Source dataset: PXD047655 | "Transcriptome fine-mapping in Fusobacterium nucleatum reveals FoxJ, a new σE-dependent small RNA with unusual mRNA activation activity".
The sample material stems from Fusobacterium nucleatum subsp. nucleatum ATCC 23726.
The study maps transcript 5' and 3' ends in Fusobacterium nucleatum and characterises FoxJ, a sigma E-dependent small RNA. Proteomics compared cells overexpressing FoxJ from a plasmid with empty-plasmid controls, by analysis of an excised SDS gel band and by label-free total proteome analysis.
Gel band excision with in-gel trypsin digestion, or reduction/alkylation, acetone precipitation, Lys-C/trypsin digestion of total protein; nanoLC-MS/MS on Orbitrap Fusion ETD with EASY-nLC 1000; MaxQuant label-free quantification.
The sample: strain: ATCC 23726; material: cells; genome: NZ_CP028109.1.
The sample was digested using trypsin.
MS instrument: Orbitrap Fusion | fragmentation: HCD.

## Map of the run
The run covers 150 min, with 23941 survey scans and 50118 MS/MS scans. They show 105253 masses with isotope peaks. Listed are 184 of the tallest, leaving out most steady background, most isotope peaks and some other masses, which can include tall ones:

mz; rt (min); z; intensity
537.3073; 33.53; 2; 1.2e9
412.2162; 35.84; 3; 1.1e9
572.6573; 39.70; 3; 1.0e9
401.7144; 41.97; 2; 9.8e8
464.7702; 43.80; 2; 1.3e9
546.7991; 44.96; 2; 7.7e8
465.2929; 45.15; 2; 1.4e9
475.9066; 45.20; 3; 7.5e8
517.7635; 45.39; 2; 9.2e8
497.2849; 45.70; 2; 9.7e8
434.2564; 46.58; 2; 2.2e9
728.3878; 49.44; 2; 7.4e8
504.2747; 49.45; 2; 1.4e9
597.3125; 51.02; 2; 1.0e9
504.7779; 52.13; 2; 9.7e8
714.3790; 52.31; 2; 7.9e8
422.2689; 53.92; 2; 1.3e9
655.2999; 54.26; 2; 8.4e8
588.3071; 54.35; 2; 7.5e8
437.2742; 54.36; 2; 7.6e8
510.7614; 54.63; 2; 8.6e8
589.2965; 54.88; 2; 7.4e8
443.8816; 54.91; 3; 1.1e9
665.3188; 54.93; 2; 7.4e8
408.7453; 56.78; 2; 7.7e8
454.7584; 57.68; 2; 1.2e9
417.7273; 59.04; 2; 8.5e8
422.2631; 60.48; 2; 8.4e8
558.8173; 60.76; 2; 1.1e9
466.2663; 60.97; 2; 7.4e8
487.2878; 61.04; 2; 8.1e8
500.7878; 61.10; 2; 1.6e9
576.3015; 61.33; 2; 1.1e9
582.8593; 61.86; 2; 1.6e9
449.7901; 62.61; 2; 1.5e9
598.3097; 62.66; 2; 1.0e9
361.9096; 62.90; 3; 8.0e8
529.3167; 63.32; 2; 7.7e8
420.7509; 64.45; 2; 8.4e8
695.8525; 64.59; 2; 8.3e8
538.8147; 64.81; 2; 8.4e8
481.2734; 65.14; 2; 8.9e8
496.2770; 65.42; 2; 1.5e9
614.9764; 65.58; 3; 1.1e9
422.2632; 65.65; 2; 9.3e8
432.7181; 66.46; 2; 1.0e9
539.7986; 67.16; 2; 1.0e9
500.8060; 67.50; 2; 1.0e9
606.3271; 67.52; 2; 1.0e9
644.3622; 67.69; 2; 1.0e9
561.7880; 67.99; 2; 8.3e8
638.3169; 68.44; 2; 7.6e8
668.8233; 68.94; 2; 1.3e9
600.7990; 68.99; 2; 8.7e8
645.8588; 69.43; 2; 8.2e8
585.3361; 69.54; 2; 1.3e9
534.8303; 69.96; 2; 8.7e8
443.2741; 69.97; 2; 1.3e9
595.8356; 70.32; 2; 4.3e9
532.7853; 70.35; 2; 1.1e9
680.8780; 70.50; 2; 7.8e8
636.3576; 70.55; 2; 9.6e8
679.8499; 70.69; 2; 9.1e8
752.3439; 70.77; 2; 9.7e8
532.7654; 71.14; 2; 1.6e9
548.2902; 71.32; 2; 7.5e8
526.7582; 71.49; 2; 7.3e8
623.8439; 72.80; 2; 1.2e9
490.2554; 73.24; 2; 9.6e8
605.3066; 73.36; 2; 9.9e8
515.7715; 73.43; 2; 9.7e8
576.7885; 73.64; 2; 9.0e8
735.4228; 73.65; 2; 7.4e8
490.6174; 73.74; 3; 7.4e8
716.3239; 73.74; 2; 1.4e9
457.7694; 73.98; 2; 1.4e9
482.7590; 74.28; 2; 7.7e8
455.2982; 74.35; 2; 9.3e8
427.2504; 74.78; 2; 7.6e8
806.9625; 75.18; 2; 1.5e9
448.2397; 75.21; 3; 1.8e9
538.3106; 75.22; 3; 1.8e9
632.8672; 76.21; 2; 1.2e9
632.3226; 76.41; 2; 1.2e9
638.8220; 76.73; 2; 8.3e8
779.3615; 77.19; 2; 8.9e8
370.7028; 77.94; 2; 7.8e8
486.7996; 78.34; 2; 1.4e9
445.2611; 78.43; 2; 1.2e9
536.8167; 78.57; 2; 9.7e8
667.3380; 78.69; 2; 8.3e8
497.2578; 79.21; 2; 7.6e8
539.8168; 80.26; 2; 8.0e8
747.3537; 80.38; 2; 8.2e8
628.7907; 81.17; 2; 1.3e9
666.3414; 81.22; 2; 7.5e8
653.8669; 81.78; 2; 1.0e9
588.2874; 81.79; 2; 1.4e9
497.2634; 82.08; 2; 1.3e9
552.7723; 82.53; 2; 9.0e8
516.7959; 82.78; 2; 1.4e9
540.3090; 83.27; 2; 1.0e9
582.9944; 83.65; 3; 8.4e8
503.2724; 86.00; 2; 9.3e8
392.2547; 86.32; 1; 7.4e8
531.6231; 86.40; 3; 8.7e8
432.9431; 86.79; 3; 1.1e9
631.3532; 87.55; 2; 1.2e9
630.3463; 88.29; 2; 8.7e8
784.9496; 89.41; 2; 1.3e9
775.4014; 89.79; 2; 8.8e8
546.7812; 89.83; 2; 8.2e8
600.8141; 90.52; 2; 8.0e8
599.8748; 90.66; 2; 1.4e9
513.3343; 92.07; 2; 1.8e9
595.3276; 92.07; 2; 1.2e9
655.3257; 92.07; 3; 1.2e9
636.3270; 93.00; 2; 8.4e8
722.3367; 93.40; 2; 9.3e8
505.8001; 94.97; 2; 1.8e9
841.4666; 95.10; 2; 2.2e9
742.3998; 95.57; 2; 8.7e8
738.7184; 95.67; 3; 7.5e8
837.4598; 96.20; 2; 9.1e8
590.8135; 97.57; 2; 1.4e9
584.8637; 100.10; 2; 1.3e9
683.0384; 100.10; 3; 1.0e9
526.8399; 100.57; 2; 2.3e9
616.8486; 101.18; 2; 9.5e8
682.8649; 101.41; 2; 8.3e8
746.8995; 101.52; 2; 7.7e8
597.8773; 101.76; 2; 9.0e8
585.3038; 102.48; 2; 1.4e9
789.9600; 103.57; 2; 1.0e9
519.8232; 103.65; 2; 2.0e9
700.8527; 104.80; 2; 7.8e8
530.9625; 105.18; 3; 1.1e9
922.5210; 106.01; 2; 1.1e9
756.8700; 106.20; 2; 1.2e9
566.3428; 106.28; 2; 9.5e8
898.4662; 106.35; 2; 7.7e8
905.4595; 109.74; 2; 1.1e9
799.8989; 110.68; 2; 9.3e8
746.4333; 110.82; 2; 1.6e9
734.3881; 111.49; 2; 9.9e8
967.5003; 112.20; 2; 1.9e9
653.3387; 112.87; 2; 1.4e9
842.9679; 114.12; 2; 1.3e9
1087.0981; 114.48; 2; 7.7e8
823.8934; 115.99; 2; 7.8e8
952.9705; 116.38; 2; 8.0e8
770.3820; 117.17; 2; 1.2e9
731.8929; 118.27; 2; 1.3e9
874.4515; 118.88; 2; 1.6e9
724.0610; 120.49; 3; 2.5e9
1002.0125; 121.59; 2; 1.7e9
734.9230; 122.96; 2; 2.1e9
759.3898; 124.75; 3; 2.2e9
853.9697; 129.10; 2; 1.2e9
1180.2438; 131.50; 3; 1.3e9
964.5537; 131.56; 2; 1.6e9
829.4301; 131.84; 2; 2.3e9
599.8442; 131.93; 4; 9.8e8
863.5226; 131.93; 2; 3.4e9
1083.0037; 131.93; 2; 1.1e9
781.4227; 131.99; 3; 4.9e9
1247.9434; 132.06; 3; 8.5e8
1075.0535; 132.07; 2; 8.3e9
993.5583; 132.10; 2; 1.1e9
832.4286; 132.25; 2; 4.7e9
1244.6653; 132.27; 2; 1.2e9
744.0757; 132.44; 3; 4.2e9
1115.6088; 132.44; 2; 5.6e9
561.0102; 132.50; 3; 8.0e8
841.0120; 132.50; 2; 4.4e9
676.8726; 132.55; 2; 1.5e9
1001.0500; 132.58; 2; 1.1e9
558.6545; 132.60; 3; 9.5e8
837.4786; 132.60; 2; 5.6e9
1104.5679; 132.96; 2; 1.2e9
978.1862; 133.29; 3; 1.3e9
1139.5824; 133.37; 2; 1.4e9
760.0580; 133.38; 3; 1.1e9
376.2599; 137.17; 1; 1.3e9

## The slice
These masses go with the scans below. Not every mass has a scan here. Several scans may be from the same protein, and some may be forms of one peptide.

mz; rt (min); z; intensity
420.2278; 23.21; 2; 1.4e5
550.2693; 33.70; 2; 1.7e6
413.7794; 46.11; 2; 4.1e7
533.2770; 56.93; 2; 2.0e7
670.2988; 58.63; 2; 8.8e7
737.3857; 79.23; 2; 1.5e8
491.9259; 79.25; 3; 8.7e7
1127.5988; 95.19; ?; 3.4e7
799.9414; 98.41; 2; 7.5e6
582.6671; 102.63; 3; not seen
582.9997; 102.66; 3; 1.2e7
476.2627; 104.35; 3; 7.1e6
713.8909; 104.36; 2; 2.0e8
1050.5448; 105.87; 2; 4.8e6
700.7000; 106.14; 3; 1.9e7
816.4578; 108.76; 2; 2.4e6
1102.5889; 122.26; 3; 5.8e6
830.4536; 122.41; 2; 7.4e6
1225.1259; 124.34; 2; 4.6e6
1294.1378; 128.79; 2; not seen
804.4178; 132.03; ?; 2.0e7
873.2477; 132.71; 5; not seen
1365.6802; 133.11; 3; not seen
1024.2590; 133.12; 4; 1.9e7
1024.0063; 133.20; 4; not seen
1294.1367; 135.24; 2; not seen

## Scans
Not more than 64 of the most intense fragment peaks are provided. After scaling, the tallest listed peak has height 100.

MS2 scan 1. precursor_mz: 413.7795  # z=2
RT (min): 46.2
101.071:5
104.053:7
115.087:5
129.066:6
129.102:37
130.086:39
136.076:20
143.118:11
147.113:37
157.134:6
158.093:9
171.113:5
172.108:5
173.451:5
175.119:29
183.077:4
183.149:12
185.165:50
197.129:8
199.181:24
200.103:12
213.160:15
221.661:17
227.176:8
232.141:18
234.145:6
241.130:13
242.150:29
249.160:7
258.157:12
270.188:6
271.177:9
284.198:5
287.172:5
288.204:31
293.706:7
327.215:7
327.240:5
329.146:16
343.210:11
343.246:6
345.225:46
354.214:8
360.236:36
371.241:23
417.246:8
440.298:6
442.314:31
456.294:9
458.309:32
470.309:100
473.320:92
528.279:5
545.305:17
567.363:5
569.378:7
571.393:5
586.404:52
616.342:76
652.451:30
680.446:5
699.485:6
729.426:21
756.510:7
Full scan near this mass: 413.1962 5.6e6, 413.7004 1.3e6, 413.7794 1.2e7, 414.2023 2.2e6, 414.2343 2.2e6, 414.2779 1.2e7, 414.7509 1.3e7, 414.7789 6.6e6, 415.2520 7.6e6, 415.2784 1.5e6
Best hit: TRLVPIK [very strong]
Annotated peaks:
ion	m/z
y1-H2O	129.10
y1-NH3	130.09
y1	147.11
b2-NH3	241.13
b2	258.16
a3	343.25
b3-NH3	354.21
b3	371.24
a4	442.31
b4	470.31
b5	567.36
a6	652.45
b6	680.45
Another precursor seems to contribute: VLAQEIR [z=2] - y1 175.12, b2 213.16, b3 284.20, y2 288.20, y3 417.25, y4 545.31, y5 616.34, y6 729.43

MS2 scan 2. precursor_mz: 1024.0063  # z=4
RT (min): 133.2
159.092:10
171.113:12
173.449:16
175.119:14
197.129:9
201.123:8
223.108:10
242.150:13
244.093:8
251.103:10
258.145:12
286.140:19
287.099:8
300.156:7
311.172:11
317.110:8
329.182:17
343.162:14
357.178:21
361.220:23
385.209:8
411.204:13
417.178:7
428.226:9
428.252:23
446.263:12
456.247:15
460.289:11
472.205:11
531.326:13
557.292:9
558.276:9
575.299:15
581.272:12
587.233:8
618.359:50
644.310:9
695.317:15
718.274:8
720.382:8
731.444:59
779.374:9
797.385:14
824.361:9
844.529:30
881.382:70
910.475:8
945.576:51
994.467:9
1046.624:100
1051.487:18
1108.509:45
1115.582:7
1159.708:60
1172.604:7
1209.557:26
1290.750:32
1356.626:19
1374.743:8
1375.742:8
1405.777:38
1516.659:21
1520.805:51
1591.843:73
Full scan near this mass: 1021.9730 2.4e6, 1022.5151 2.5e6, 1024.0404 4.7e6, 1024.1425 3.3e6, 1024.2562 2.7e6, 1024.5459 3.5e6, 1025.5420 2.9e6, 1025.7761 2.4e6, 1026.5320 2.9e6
Best hit: GNDISMIFQDPMTSLNPVMTVGEQIAEVIEIHEHIGK [very weak]
Annotated peaks:
ion	m/z
b3	287.10
y6	720.38
y12	1374.74
y12 isotope	1375.74
Another precursor seems to contribute: SYIGAYAAIMGGVDAIC[Carbamidomethyl]FTGGIGENSSMTR [z=3] - y1 175.12, b2 251.10, y5 581.27, y6 695.32, b8 797.39, y7 824.36, y8 881.38, y9 994.47, y10 1051.49, y11 1108.51, y12 1209.56, y13 1356.63, y14 1516.66

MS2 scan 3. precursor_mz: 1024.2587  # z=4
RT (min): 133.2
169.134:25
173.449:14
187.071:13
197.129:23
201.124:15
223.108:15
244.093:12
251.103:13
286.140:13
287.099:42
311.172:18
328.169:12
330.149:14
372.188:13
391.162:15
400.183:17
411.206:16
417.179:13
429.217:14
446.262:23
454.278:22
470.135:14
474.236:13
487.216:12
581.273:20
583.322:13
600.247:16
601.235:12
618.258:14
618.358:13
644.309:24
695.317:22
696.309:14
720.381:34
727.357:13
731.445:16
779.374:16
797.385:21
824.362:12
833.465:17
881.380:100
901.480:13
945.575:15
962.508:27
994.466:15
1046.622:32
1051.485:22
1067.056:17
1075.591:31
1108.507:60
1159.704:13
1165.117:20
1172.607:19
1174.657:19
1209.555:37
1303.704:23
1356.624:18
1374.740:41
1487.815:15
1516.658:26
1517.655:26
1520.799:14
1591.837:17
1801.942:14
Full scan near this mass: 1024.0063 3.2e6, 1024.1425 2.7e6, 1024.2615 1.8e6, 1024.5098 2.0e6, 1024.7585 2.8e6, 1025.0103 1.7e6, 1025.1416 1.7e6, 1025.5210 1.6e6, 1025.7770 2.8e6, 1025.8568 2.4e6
Best hit: GNDISMIFQDPMTSLNPVMTVGEQIAEVIEIHEHIGK via the M+1 peak [moderate] / GNDISMIFQDPMTSLN[Deamidated]PVMTVGEQIAEVIEIHEHIGK [very weak]
Annotated peaks (best match):
ion	m/z
internal VGE	286.14
b3	287.10
internal NPV	311.17
internal PVM	328.17
internal PMT	330.15
a4	372.19
internal FQD	391.16
b4	400.18
internal PMTS	417.18
internal PVMT	429.22
y4	454.28
b5	487.22
y5	583.32
b6-H2O	600.25
b6-NH3	601.24
b6	618.26
internal PMTSLN	644.31
y6	720.38
y7	833.47
y16++	901.48
y8	962.51
y19++	1067.06
y9	1075.59
y21++	1165.12
y10	1174.66
y11	1303.70
y12	1374.74
y13	1487.82
y16	1801.94

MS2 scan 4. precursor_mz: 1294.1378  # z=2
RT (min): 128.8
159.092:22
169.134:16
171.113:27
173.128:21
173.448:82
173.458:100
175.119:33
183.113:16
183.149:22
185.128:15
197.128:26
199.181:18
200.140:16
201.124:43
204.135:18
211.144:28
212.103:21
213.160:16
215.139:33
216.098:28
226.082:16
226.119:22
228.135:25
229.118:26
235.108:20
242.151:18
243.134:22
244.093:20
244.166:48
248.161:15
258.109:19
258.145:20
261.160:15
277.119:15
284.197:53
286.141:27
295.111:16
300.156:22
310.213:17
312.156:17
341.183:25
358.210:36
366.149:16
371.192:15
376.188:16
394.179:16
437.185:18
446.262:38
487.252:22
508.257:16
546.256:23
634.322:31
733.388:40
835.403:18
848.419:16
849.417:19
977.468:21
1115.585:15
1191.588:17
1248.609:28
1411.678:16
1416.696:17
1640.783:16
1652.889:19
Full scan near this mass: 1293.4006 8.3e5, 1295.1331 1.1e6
Best hit: VAIMYAGEIVEYGTLEDVFENPK [very strong]
Annotated peaks:
ion	m/z
b2	171.11
y2	244.17
internal AGE	258.11
b3	284.20
internal GEI	300.16
y3-NH3	341.18
y3	358.21
internal MYA	366.15
internal AGEI	371.19
internal VFE	376.19
y4	487.25
y5	634.32
y6	733.39
b8	835.40
y7	848.42
y8	977.47
y10	1191.59
y11	1248.61
y12	1411.68

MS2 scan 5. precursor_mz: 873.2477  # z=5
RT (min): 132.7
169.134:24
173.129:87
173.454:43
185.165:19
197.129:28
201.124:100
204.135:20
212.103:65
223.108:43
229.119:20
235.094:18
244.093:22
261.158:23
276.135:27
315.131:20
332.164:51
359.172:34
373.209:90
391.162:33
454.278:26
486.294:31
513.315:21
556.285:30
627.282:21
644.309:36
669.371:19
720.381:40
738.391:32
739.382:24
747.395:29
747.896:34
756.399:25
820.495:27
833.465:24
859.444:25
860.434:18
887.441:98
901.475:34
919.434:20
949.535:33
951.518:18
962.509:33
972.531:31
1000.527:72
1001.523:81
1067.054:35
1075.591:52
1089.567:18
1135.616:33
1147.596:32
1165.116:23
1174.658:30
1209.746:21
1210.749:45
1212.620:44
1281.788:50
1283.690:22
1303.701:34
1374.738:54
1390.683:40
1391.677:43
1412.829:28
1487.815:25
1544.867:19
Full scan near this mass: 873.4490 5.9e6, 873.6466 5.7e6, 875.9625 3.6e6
Best hit: IRGNDISMIFQDPMTSLNPVMTVGEQIAEVIEIHEHIGK [very strong]
Annotated peaks:
ion	m/z
y2	204.14
internal GEQ	315.13
internal ISM	332.16
internal FQD	391.16
y4	454.28
b5	556.29
internal PMTSLN	644.31
b6	669.37
y6	720.38
b7-H2O	738.39
b7-NH3	739.38
b7	756.40
y7	833.47
a8	859.44
b8	887.44
y16++	901.48
y8	962.51
a9	972.53
b9	1000.53
b9 isotope	1001.52
y19++	1067.05
y9	1075.59
b10	1147.60
y21++	1165.12
y10	1174.66
y11	1303.70
y12	1374.74
b12	1390.68
b12 isotope	1391.68
y13	1487.82

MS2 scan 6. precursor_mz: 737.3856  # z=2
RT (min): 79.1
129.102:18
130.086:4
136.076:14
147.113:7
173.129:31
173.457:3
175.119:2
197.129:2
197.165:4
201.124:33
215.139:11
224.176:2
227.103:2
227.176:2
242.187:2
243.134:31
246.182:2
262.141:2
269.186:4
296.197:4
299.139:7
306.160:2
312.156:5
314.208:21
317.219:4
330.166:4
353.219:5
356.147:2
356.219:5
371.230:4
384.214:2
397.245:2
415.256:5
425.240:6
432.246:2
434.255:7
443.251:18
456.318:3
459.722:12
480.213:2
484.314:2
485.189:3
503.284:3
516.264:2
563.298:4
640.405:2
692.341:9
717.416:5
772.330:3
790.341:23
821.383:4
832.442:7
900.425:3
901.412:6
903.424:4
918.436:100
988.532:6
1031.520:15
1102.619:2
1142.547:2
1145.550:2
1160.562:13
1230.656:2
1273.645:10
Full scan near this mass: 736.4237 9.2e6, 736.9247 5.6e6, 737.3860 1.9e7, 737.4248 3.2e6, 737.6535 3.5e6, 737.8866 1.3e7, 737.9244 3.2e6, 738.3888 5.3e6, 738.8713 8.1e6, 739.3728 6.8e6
Best hit: SILEIPEEEMRK [very strong]
Annotated peaks:
ion	m/z
y1-H2O	129.10
y1-NH3	130.09
y1	147.11
a2	173.13
b2	201.12
internal LE-CO	215.14
internal PE	227.10
internal IL	227.18
internal LE	243.13
b3-H2O	296.20
b3	314.21
internal PEE	356.15
internal ILE	356.22
a4	415.26
b4-H2O	425.24
y3	434.26
b4	443.25
y7++	459.72
internal PEEE	485.19
y8++	516.26
y4	563.30
y5	692.34
internal PEEEMR	772.33
y6	821.38
y7-H2O	900.43
y7-NH3	901.41
y7	918.44
y8	1031.52
y9-H2O	1142.55
y9	1160.56
y10	1273.65

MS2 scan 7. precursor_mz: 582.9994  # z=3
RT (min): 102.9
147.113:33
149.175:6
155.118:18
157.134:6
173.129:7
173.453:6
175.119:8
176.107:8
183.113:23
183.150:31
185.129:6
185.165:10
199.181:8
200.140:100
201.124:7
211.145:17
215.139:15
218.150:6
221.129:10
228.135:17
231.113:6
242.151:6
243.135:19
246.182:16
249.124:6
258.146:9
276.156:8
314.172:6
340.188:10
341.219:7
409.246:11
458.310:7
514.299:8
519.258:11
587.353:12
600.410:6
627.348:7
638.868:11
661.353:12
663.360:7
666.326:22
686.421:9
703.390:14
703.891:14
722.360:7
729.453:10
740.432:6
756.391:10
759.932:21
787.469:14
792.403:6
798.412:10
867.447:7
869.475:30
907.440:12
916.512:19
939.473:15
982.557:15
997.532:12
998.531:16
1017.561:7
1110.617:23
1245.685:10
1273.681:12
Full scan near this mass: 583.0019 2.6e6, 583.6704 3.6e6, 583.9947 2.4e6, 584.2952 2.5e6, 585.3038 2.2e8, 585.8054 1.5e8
Best hit: NLLEIRDLEIQYVK via the M+1 peak [strong]
Annotated peaks:
ion	m/z
y1	147.11
a2	200.14
b2	228.14
y2	246.18
b3	341.22
y3	409.25
y10++	638.87
y11++	703.39
y11++ isotope	703.89
y12++	759.93

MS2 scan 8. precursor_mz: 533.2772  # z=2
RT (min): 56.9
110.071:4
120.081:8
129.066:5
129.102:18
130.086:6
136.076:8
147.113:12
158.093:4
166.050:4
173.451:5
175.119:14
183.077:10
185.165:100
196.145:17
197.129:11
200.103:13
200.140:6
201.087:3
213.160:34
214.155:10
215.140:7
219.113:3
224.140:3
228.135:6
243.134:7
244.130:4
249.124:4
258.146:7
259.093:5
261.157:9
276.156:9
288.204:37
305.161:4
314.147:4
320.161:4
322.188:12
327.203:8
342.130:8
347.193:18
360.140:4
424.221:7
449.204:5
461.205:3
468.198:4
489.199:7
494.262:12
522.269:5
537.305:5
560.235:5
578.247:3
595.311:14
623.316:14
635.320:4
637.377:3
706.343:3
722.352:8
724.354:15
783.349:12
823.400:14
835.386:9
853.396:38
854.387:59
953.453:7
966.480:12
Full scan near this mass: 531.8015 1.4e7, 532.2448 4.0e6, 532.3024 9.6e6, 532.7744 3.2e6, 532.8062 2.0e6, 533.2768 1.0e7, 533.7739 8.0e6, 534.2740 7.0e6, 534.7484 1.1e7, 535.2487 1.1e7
Best hit: VLEETFAEK [very strong]
Annotated peaks:
ion	m/z
imm. F	120.08
y1-H2O	129.10
y1-NH3	130.09
y1	147.11
internal AE-H2O	183.08
a2	185.17
internal AE	201.09
b2	213.16
internal LE-CO	215.14
internal FA	219.11
internal LE	243.13
internal TF	249.12
y2-H2O	258.15
internal EE	259.09
y2	276.16
internal TFA	320.16
internal EET-H2O	342.13
y3	347.19
internal EET	360.14
internal ETFA	449.20
y4	494.26
y5	595.31
y6-H2O	706.34
y6	724.35
y7-H2O	835.39
y7	853.40
y8	966.48

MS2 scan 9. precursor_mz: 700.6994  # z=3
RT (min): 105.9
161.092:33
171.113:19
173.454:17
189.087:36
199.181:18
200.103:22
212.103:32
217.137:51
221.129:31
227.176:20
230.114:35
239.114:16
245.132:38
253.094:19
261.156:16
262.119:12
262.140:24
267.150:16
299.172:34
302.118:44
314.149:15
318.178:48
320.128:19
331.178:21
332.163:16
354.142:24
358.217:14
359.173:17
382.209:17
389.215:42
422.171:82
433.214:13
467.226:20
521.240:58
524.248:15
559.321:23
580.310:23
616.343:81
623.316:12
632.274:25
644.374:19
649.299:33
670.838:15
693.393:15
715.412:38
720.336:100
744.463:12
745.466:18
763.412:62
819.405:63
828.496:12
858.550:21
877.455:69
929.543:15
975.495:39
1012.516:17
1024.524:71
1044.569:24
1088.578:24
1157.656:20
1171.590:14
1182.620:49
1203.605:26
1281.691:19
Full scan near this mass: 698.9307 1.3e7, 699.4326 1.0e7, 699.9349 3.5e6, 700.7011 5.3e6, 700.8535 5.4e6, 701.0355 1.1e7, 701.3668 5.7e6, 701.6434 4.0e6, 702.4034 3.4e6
Best hit: TSMLLITHDLGVVAQVC[Carbamidomethyl]DK [very strong]
Annotated peaks:
ion	m/z
a2	161.09
b2	189.09
y2	262.14
internal VAQ	299.17
b3-H2O	302.12
b3	320.13
internal SML	332.16
internal THD	354.14
internal MLL	358.22
y3	422.17
b4	433.21
internal ITHD	467.23
y4	521.24
y5-NH3	632.27
y5	649.30
y12++	670.84
y6	720.34
y7	819.41
y9	975.50
b9	1012.52
y10	1088.58
b11	1182.62
y11	1203.61
b12	1281.69

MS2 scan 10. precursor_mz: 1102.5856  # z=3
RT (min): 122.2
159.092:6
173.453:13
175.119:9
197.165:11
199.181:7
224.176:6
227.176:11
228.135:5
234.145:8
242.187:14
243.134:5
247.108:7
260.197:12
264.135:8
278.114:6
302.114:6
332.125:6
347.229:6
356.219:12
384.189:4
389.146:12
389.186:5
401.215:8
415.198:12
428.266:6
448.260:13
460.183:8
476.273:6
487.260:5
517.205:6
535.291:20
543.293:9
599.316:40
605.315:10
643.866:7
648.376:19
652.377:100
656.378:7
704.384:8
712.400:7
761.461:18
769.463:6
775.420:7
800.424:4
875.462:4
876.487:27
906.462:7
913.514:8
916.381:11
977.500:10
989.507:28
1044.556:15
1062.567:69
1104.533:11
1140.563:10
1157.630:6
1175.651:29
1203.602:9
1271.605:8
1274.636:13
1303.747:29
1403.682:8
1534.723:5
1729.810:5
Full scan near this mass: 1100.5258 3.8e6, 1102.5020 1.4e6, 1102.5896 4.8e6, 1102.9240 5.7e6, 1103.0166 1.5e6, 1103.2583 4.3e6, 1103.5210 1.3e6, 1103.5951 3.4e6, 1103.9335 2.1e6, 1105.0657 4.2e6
Best hit: unassigned

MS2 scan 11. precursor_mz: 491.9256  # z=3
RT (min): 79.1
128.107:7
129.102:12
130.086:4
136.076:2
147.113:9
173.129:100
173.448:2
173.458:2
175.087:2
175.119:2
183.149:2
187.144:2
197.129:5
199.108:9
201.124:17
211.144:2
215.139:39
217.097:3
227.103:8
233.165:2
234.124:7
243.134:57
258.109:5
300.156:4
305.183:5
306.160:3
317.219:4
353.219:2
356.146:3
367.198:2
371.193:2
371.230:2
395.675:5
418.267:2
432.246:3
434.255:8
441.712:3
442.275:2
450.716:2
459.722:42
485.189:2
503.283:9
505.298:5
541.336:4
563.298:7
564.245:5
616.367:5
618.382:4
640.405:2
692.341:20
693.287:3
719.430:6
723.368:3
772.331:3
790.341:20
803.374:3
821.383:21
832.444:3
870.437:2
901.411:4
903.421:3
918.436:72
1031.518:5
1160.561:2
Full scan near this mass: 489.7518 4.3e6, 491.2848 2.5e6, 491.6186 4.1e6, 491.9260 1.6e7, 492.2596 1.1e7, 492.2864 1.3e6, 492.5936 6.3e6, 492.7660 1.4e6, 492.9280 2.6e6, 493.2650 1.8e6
The same neutral mass as scan 6, in a different charge state and at about the same time. The peaks in common include that scan's y3, y4, y5, y6, y7, y7++, y8 and y9.
Best hit: SILEIPEEEMRK [very strong]
Annotated peaks:
ion	m/z
y1-H2O	129.10
y1-NH3	130.09
y1	147.11
a2	173.13
internal IP-CO	183.15
internal PE-CO	199.11
b2	201.12
internal IP	211.14
internal LE-CO	215.14
internal PE	227.10
internal LE	243.13
internal PEE	356.15
y3	434.26
y7-H2O++	450.72
y7++	459.72
internal PEEE	485.19
y4	563.30
y5	692.34
internal PEEEMR	772.33
y6-H2O	803.37
y6	821.38
y7-NH3	901.41
y7	918.44
y8	1031.52
y9	1160.56

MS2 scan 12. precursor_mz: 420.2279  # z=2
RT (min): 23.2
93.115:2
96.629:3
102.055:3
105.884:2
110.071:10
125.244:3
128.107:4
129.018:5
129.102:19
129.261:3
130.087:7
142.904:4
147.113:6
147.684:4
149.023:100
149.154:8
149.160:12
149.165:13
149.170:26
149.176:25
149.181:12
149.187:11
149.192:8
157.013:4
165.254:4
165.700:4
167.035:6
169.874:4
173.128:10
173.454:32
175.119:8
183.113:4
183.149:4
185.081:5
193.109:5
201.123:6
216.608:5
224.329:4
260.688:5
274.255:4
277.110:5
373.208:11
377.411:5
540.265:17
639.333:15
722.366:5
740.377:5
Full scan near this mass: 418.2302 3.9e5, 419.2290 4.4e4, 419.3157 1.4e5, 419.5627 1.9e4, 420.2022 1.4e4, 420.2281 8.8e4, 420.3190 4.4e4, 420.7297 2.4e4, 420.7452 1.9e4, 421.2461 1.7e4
Best hit: unidentified

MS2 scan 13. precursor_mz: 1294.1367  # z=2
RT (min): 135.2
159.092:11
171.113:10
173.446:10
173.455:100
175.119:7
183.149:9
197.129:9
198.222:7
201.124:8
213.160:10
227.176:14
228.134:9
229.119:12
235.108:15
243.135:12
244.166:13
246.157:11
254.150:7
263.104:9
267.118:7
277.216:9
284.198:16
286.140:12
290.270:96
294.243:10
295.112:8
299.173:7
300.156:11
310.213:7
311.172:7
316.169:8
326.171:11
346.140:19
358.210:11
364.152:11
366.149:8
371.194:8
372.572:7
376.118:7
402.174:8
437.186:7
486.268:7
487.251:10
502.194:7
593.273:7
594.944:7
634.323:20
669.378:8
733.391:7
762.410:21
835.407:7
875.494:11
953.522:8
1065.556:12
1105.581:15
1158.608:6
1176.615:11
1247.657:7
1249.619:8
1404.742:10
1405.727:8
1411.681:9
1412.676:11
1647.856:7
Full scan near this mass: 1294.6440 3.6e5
Same precursor as scan 4, but 6 min later. The peaks in common include scan 4's b3, b8, y2, y3, y4, y5, y6 and y12.
Best hit: VAIMYAGEIVEYGTLEDVFENPK [strong]
Annotated peaks:
ion	m/z
b2	171.11
y2	244.17
b3	284.20
y3	358.21
y4	487.25
y5	634.32
y6	733.39
b8	835.41
b11	1176.62
y12	1411.68
y12 isotope	1412.68

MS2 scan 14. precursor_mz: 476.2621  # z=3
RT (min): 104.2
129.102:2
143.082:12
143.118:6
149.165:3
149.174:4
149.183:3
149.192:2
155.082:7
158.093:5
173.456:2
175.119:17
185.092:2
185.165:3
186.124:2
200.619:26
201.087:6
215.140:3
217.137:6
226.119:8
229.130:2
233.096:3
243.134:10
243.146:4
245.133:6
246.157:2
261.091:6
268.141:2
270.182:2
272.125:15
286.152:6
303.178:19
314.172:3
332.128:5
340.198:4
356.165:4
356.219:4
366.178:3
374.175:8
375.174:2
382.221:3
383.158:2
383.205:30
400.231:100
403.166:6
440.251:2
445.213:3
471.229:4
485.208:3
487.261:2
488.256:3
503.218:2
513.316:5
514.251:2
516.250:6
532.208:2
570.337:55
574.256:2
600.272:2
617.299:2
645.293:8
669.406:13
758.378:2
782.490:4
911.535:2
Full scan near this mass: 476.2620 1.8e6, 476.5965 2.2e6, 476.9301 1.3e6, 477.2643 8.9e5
Best hit: AAEMLELVGIPGAR [very strong]
Annotated peaks:
ion	m/z
b2	143.08
internal PG	155.08
y1-NH3	158.09
y1	175.12
y4++	200.62
internal AE	201.09
internal LE-CO	215.14
internal ML-CO	217.14
internal PGA	226.12
y2-NH3	229.13
internal EM-CO	233.10
internal LE	243.13
internal ML	245.13
y2	246.16
internal EM	261.09
internal LVG	270.18
b3	272.13
y3-NH3	286.15
y3	303.18
internal AEM	332.13
internal EML-H2O	356.17
internal LEL	356.22
internal EML	374.18
y4-H2O	382.22
y4-NH3	383.21
y4	400.23
b4	403.17
internal AEML	445.21
internal MLEL	487.26
a5	488.26
internal EMLE	503.22
y5	513.32
b5	516.25
y6	570.34
a6	617.30
b6	645.29
y7	669.41
b7	758.38
y8	782.49
y9	911.54

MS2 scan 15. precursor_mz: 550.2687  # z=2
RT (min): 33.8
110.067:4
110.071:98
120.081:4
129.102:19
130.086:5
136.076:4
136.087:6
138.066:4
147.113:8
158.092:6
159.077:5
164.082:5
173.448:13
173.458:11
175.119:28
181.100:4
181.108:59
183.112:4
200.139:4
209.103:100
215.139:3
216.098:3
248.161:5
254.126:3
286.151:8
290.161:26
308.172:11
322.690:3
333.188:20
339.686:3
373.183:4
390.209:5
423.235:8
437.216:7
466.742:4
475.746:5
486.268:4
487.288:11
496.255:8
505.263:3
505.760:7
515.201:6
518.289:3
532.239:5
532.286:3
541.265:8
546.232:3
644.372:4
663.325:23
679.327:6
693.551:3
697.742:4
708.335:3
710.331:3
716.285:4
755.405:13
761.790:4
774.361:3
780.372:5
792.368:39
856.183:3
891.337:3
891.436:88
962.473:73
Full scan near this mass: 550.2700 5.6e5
Best hit: HAVELC[Carbamidomethyl]SQR [very strong]
Annotated peaks:
ion	m/z
imm. H	110.07
y1-NH3	158.09
y1	175.12
a2	181.11
b2	209.10
internal SQ	216.10
y2-NH3	286.15
b3-H2O	290.16
b3	308.17
y3-NH3	373.18
y3	390.21
b4	437.22
b5-H2O	532.29
parent-H2O++	541.27
y5	663.33
b6	710.33
y6-H2O	774.36
y6	792.37
y7	891.44
y8	962.47

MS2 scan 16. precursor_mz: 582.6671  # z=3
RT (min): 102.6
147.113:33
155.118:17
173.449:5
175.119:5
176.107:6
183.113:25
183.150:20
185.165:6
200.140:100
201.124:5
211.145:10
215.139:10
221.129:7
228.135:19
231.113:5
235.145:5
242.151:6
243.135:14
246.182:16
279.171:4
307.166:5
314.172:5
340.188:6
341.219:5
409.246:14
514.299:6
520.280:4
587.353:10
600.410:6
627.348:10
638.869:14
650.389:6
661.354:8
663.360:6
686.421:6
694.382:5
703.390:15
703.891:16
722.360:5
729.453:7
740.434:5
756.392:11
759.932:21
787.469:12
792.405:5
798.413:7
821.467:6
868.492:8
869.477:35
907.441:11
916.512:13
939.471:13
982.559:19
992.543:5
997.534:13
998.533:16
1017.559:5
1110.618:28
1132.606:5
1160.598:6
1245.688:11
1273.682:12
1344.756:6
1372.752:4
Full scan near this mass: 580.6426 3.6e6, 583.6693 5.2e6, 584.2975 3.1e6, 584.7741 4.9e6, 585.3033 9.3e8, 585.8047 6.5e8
Best hit: NLLEIRDLEIQYVK [strong]
Annotated peaks:
ion	m/z
y1	147.11
a2	200.14
b2	228.14
y2	246.18
b3	341.22
y3	409.25
y4-NH3	520.28
y10++	638.87
y5	650.39
y11-H2O++	694.38
y11++	703.39
y11++ isotope	703.89
y12++	759.93

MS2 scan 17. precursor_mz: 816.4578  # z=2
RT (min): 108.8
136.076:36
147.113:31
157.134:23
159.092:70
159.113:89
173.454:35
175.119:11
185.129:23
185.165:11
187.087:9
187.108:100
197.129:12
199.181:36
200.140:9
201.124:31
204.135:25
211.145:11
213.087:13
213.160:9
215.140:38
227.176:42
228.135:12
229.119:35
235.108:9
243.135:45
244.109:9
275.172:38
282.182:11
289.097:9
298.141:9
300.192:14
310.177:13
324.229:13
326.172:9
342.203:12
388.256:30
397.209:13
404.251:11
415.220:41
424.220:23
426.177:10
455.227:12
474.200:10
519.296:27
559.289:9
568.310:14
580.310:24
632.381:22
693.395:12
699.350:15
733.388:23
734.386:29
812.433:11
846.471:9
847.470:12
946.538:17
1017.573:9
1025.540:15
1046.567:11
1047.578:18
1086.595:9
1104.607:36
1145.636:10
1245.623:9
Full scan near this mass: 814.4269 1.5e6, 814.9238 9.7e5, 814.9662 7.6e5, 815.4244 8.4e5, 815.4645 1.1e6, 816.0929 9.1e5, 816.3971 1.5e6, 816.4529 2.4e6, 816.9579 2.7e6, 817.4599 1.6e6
Best hit: SVIDIGTGSGILMIAGK [very strong]
Annotated peaks:
ion	m/z
y1	147.11
a2	159.11
b2	187.11
y2	204.14
y3	275.17
b3-H2O	282.18
b3	300.19
internal IDI	342.20
y4	388.26
b4-H2O	397.21
b4	415.22
y5	519.30
y6	632.38
y10	946.54
y12-H2O	1086.60
y12	1104.61

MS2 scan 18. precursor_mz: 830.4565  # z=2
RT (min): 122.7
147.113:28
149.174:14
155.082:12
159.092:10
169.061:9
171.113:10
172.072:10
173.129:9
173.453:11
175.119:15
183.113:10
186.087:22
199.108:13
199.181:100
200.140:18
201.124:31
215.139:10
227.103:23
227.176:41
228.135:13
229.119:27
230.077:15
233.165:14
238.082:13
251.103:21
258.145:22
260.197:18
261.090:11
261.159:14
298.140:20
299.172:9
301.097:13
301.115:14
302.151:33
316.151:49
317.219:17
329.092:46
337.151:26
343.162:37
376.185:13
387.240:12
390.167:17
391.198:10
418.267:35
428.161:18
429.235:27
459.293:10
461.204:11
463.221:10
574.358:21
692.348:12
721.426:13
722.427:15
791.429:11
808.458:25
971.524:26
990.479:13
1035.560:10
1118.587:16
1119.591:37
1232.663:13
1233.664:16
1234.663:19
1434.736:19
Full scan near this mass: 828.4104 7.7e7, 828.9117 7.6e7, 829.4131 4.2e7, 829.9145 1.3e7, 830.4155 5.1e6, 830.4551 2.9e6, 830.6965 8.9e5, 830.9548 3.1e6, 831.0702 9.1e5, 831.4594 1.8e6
Best hit: IISDIFYSFGVTGLK [very strong]
Annotated peaks:
ion	m/z
y1	147.11
a2	199.18
b2	227.18
internal GVT	258.15
y2	260.20
internal ISD-H2O	298.14
internal ISD	316.15
y3	317.22
internal DIF	376.19
internal SFGV	391.20
y4	418.27
b4	429.24
internal SDIF	463.22
y6	574.36
y7	721.43
y8-NH3	791.43
y8	808.46
y9	971.52
y10	1118.59

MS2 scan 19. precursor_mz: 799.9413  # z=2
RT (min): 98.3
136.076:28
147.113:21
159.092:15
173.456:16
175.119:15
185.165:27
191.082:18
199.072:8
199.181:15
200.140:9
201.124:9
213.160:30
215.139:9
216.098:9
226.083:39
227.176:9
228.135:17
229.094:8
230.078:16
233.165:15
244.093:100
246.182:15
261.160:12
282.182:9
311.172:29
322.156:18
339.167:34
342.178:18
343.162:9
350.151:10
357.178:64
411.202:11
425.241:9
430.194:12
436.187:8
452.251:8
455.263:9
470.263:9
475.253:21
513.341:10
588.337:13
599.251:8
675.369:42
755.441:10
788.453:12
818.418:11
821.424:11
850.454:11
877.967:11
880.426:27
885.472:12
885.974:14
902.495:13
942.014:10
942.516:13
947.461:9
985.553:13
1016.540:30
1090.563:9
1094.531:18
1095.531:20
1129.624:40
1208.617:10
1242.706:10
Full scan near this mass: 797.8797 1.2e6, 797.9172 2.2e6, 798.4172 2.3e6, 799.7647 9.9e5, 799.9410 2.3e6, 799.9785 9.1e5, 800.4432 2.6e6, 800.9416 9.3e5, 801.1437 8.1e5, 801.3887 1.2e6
Best hit: ENLILNNISLNDVK [very strong]
Annotated peaks:
ion	m/z
y1	147.11
internal LI-CO	199.18
internal NL-CO	200.14
internal IS	201.12
a2	216.10
b2-H2O	226.08
internal LI	227.18
internal NL	228.14
internal NN	229.09
internal ND	230.08
b2	244.09
y2	246.18
b3-H2O	339.17
internal LNN	342.18
internal LND	343.16
b3	357.18
internal SLND	430.19
b4-H2O	452.25
internal ILNN	455.26
b4	470.26
y4	475.25
y5	588.34
y6	675.37
y7	788.45
y8-NH3	885.47
y8	902.50
y9	1016.54
y10	1129.62
y11	1242.71
Another precursor seems to contribute: YWGTPIPALYC[Carbamidomethyl]EK [z=2] - b2 350.15, y3 436.19, y4 599.25, y7 880.43, y9 1090.56

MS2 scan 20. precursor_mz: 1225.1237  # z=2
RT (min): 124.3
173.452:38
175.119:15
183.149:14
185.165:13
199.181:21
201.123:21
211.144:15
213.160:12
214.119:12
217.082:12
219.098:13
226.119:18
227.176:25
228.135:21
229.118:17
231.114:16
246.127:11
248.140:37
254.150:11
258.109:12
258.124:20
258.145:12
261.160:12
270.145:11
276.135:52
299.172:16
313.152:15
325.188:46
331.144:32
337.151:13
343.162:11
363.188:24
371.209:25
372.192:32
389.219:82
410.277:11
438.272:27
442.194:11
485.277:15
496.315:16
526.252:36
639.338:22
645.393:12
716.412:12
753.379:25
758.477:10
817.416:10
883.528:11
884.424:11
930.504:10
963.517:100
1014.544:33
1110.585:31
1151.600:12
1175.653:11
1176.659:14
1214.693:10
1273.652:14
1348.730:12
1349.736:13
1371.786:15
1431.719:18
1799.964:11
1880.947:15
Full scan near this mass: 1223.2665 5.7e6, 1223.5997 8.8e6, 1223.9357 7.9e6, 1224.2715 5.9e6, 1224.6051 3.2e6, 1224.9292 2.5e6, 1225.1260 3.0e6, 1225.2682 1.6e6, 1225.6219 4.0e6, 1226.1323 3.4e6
Best hit: QFLISENSVSAYFPLNIYSEK [very strong]
Annotated peaks:
ion	m/z
internal PL-CO	183.15
internal LI-CO	199.18
internal IS	201.12
internal PL	211.14
internal SE	217.08
internal LI	227.18
internal LN	228.14
a2	248.14
b2-H2O	258.12
y2-H2O	258.15
internal FL	261.16
b2	276.14
internal PLN	325.19
y3	363.19
b3-H2O	371.21
b3-NH3	372.19
b3	389.22
internal PLNI	438.27
b4-NH3	485.28
y4	526.25
y5	639.34
y6	753.38
y8	963.52
y9	1110.59
y10	1273.65
y12	1431.72

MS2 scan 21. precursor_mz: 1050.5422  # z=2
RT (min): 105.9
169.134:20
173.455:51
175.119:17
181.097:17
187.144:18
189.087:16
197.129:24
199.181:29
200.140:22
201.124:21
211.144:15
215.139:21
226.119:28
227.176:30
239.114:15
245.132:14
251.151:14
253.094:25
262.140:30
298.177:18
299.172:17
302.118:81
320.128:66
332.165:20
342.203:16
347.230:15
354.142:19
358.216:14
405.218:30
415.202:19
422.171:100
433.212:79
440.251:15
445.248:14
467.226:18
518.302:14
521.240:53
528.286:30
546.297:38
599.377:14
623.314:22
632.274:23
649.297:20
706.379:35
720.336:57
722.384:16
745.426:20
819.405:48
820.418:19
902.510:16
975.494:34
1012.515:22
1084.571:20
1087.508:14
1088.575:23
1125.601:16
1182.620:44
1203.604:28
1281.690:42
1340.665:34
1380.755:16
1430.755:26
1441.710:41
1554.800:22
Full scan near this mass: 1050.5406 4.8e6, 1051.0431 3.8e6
The same neutral mass as scan 9, in a different charge state and at about the same time. Recurring here: that scan's y3, y4, y5, y6, y7, y9, y10 and y11.
Best hit: TSMLLITHDLGVVAQVC[Carbamidomethyl]DK [very strong]
Annotated peaks:
ion	m/z
internal IT-CO	187.14
b2	189.09
internal IT-H2O	197.13
internal LL-CO	199.18
internal IT	215.14
internal LL	227.18
internal TH	239.11
internal ML	245.13
internal HD	253.09
y2	262.14
internal VAQ	299.17
b3-H2O	302.12
b3	320.13
internal SML	332.17
internal THD	354.14
internal MLL	358.22
a4	405.22
b4-H2O	415.20
y3	422.17
b4	433.21
internal SMLL	445.25
internal ITHD	467.23
a5	518.30
y4	521.24
b5-H2O	528.29
b5	546.30
y5-NH3	632.27
y5	649.30
y6	720.34
y7	819.41
y9	975.49
b9	1012.52
y10	1088.58
b10	1125.60
b11	1182.62
y11	1203.60
b12	1281.69
y12	1340.67
b13	1380.76
y13	1441.71
y14	1554.80

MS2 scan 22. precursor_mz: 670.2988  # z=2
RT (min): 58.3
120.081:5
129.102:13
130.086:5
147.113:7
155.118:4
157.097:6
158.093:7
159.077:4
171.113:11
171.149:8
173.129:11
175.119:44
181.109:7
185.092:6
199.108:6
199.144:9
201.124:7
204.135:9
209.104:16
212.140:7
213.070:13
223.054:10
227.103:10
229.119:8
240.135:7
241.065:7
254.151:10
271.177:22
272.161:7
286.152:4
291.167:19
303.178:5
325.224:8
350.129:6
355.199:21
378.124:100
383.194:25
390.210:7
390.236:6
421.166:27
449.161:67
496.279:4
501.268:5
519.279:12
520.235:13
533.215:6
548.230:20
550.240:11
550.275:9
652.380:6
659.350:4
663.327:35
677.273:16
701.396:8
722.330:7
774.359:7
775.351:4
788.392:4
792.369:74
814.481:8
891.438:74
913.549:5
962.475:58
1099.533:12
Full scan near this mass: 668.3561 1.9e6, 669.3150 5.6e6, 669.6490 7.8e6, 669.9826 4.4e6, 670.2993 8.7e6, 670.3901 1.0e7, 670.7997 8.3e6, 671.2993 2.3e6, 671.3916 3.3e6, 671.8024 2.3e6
Compared with scan 15, the neutral mass is about 240.06 Da heavier. Shared peaks include scan 15's y1, y3, y5, y6, y7 and y8. Moved by the same mass: scan 15's b2 to 449.16 (b4 here), b3 to 548.23 (b5 here), b4 to 677.27 (b6 here).
Best hit: C[Pyro-carbamidomethyl]PHAVELC[Carbamidomethyl]SQR [moderate]
Annotated peaks:
ion	m/z
y1-NH3	158.09
internal AV	171.11
y1	175.12
internal HA-CO	181.11
internal VE-CO	201.12
internal HA	209.10
a2	213.07
b2-H2O	223.05
internal VE	229.12
b2	241.07
y2-NH3	286.15
y2	303.18
a3	350.13
b3	378.12
y3	390.21
a4	421.17
b4	449.16
a5	520.24
y4-NH3	533.22
b5	548.23
y4	550.24
y9++	550.28
y5	663.33
b6	677.27
y6-H2O	774.36
y6	792.37
y7	891.44
y8	962.48
y9	1099.53

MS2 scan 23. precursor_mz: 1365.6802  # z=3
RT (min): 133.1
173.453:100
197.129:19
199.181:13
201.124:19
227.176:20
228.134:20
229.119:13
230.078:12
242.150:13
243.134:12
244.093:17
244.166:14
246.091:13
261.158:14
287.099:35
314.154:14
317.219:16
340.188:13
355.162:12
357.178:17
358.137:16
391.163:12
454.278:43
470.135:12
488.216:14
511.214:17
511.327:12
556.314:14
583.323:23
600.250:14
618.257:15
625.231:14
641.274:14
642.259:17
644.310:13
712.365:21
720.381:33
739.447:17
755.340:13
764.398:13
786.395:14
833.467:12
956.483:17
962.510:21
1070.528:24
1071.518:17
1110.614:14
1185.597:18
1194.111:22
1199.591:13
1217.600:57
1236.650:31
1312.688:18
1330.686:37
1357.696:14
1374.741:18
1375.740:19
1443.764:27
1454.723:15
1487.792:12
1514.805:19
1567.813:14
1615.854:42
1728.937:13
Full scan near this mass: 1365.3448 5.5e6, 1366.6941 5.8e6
Best hit: GNDISMIFQDPMTSLNPVMTVGEQIAEVIEIHEHIGK via the M+2 peak [strong]
Annotated peaks:
ion	m/z
b3	287.10
y3	317.22
internal FQD	391.16
y4	454.28
internal FQDP	488.22
y5	583.32
b6-H2O	600.25
b6	618.26
internal PMTSLN	644.31
y6	720.38
y7	833.47
y8	962.51
y12	1374.74
y12 isotope	1375.74

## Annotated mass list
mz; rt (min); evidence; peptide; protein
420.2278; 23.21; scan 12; not assigned; -
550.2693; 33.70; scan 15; HAVELC[Carbamidomethyl]SQR; oppD2
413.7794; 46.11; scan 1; TRLVPIK; oppD2
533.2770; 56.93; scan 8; VLEETFAEK; prmA
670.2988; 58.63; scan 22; C[Pyro-carbamidomethyl]PHAVELC[Carbamidomethyl]SQR (uncertain); oppD2, if the peptide is right
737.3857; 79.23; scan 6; SILEIPEEEMRK; oppD2
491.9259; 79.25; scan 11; SILEIPEEEMRK; oppD2
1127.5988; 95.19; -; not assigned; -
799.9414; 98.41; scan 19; ENLILNNISLNDVK; prmA
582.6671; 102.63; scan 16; NLLEIRDLEIQYVK; oppD2
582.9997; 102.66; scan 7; NLLEIRDLEIQYVK via the M+1 peak; oppD2
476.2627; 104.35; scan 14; AAEMLELVGIPGAR; oppD2
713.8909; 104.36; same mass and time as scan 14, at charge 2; AAEMLELVGIPGAR; oppD2
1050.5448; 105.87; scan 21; TSMLLITHDLGVVAQVC[Carbamidomethyl]DK; oppD2
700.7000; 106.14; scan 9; TSMLLITHDLGVVAQVC[Carbamidomethyl]DK; oppD2
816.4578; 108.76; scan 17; SVIDIGTGSGILMIAGK; prmA
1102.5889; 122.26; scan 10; not assigned; -
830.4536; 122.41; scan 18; IISDIFYSFGVTGLK; prmA
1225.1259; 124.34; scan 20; QFLISENSVSAYFPLNIYSEK; prmA
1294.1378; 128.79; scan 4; VAIMYAGEIVEYGTLEDVFENPK; oppD2
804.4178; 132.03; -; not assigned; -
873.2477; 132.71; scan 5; IRGNDISMIFQDPMTSLNPVMTVGEQIAEVIEIHEHIGK; oppD2
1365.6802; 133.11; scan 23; GNDISMIFQDPMTSLNPVMTVGEQIAEVIEIHEHIGK via the M+2 peak; oppD2
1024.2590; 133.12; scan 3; GNDISMIFQDPMTSLNPVMTVGEQIAEVIEIHEHIGK via the M+1 peak (uncertain); oppD2
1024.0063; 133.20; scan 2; GNDISMIFQDPMTSLNPVMTVGEQIAEVIEIHEHIGK (only a guess); oppD2, if the peptide is right
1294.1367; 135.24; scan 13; VAIMYAGEIVEYGTLEDVFENPK; oppD2

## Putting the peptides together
- Scans 1, 3, 4, 5, 6, 7, 9, 11, 13, 14, 15, 16, 21 and 23: 9 peptides of ABC transporter, ATP-binding protein (oppD2, D5RBV0). These scans cover residues 5-18, 78-128, 135-148, 207-248, 267-273 and 294-302 of its 335 residues. Scans 2 and 22 may belong here too.
- Scans 8, 17, 18, 19 and 20: 5 peptides of Ribosomal protein L11 methyltransferase (prmA, Q8R6G7). These scans cover residues 23-37, 56-76, 80-88, 176-192 and 214-227 of its 312 residues.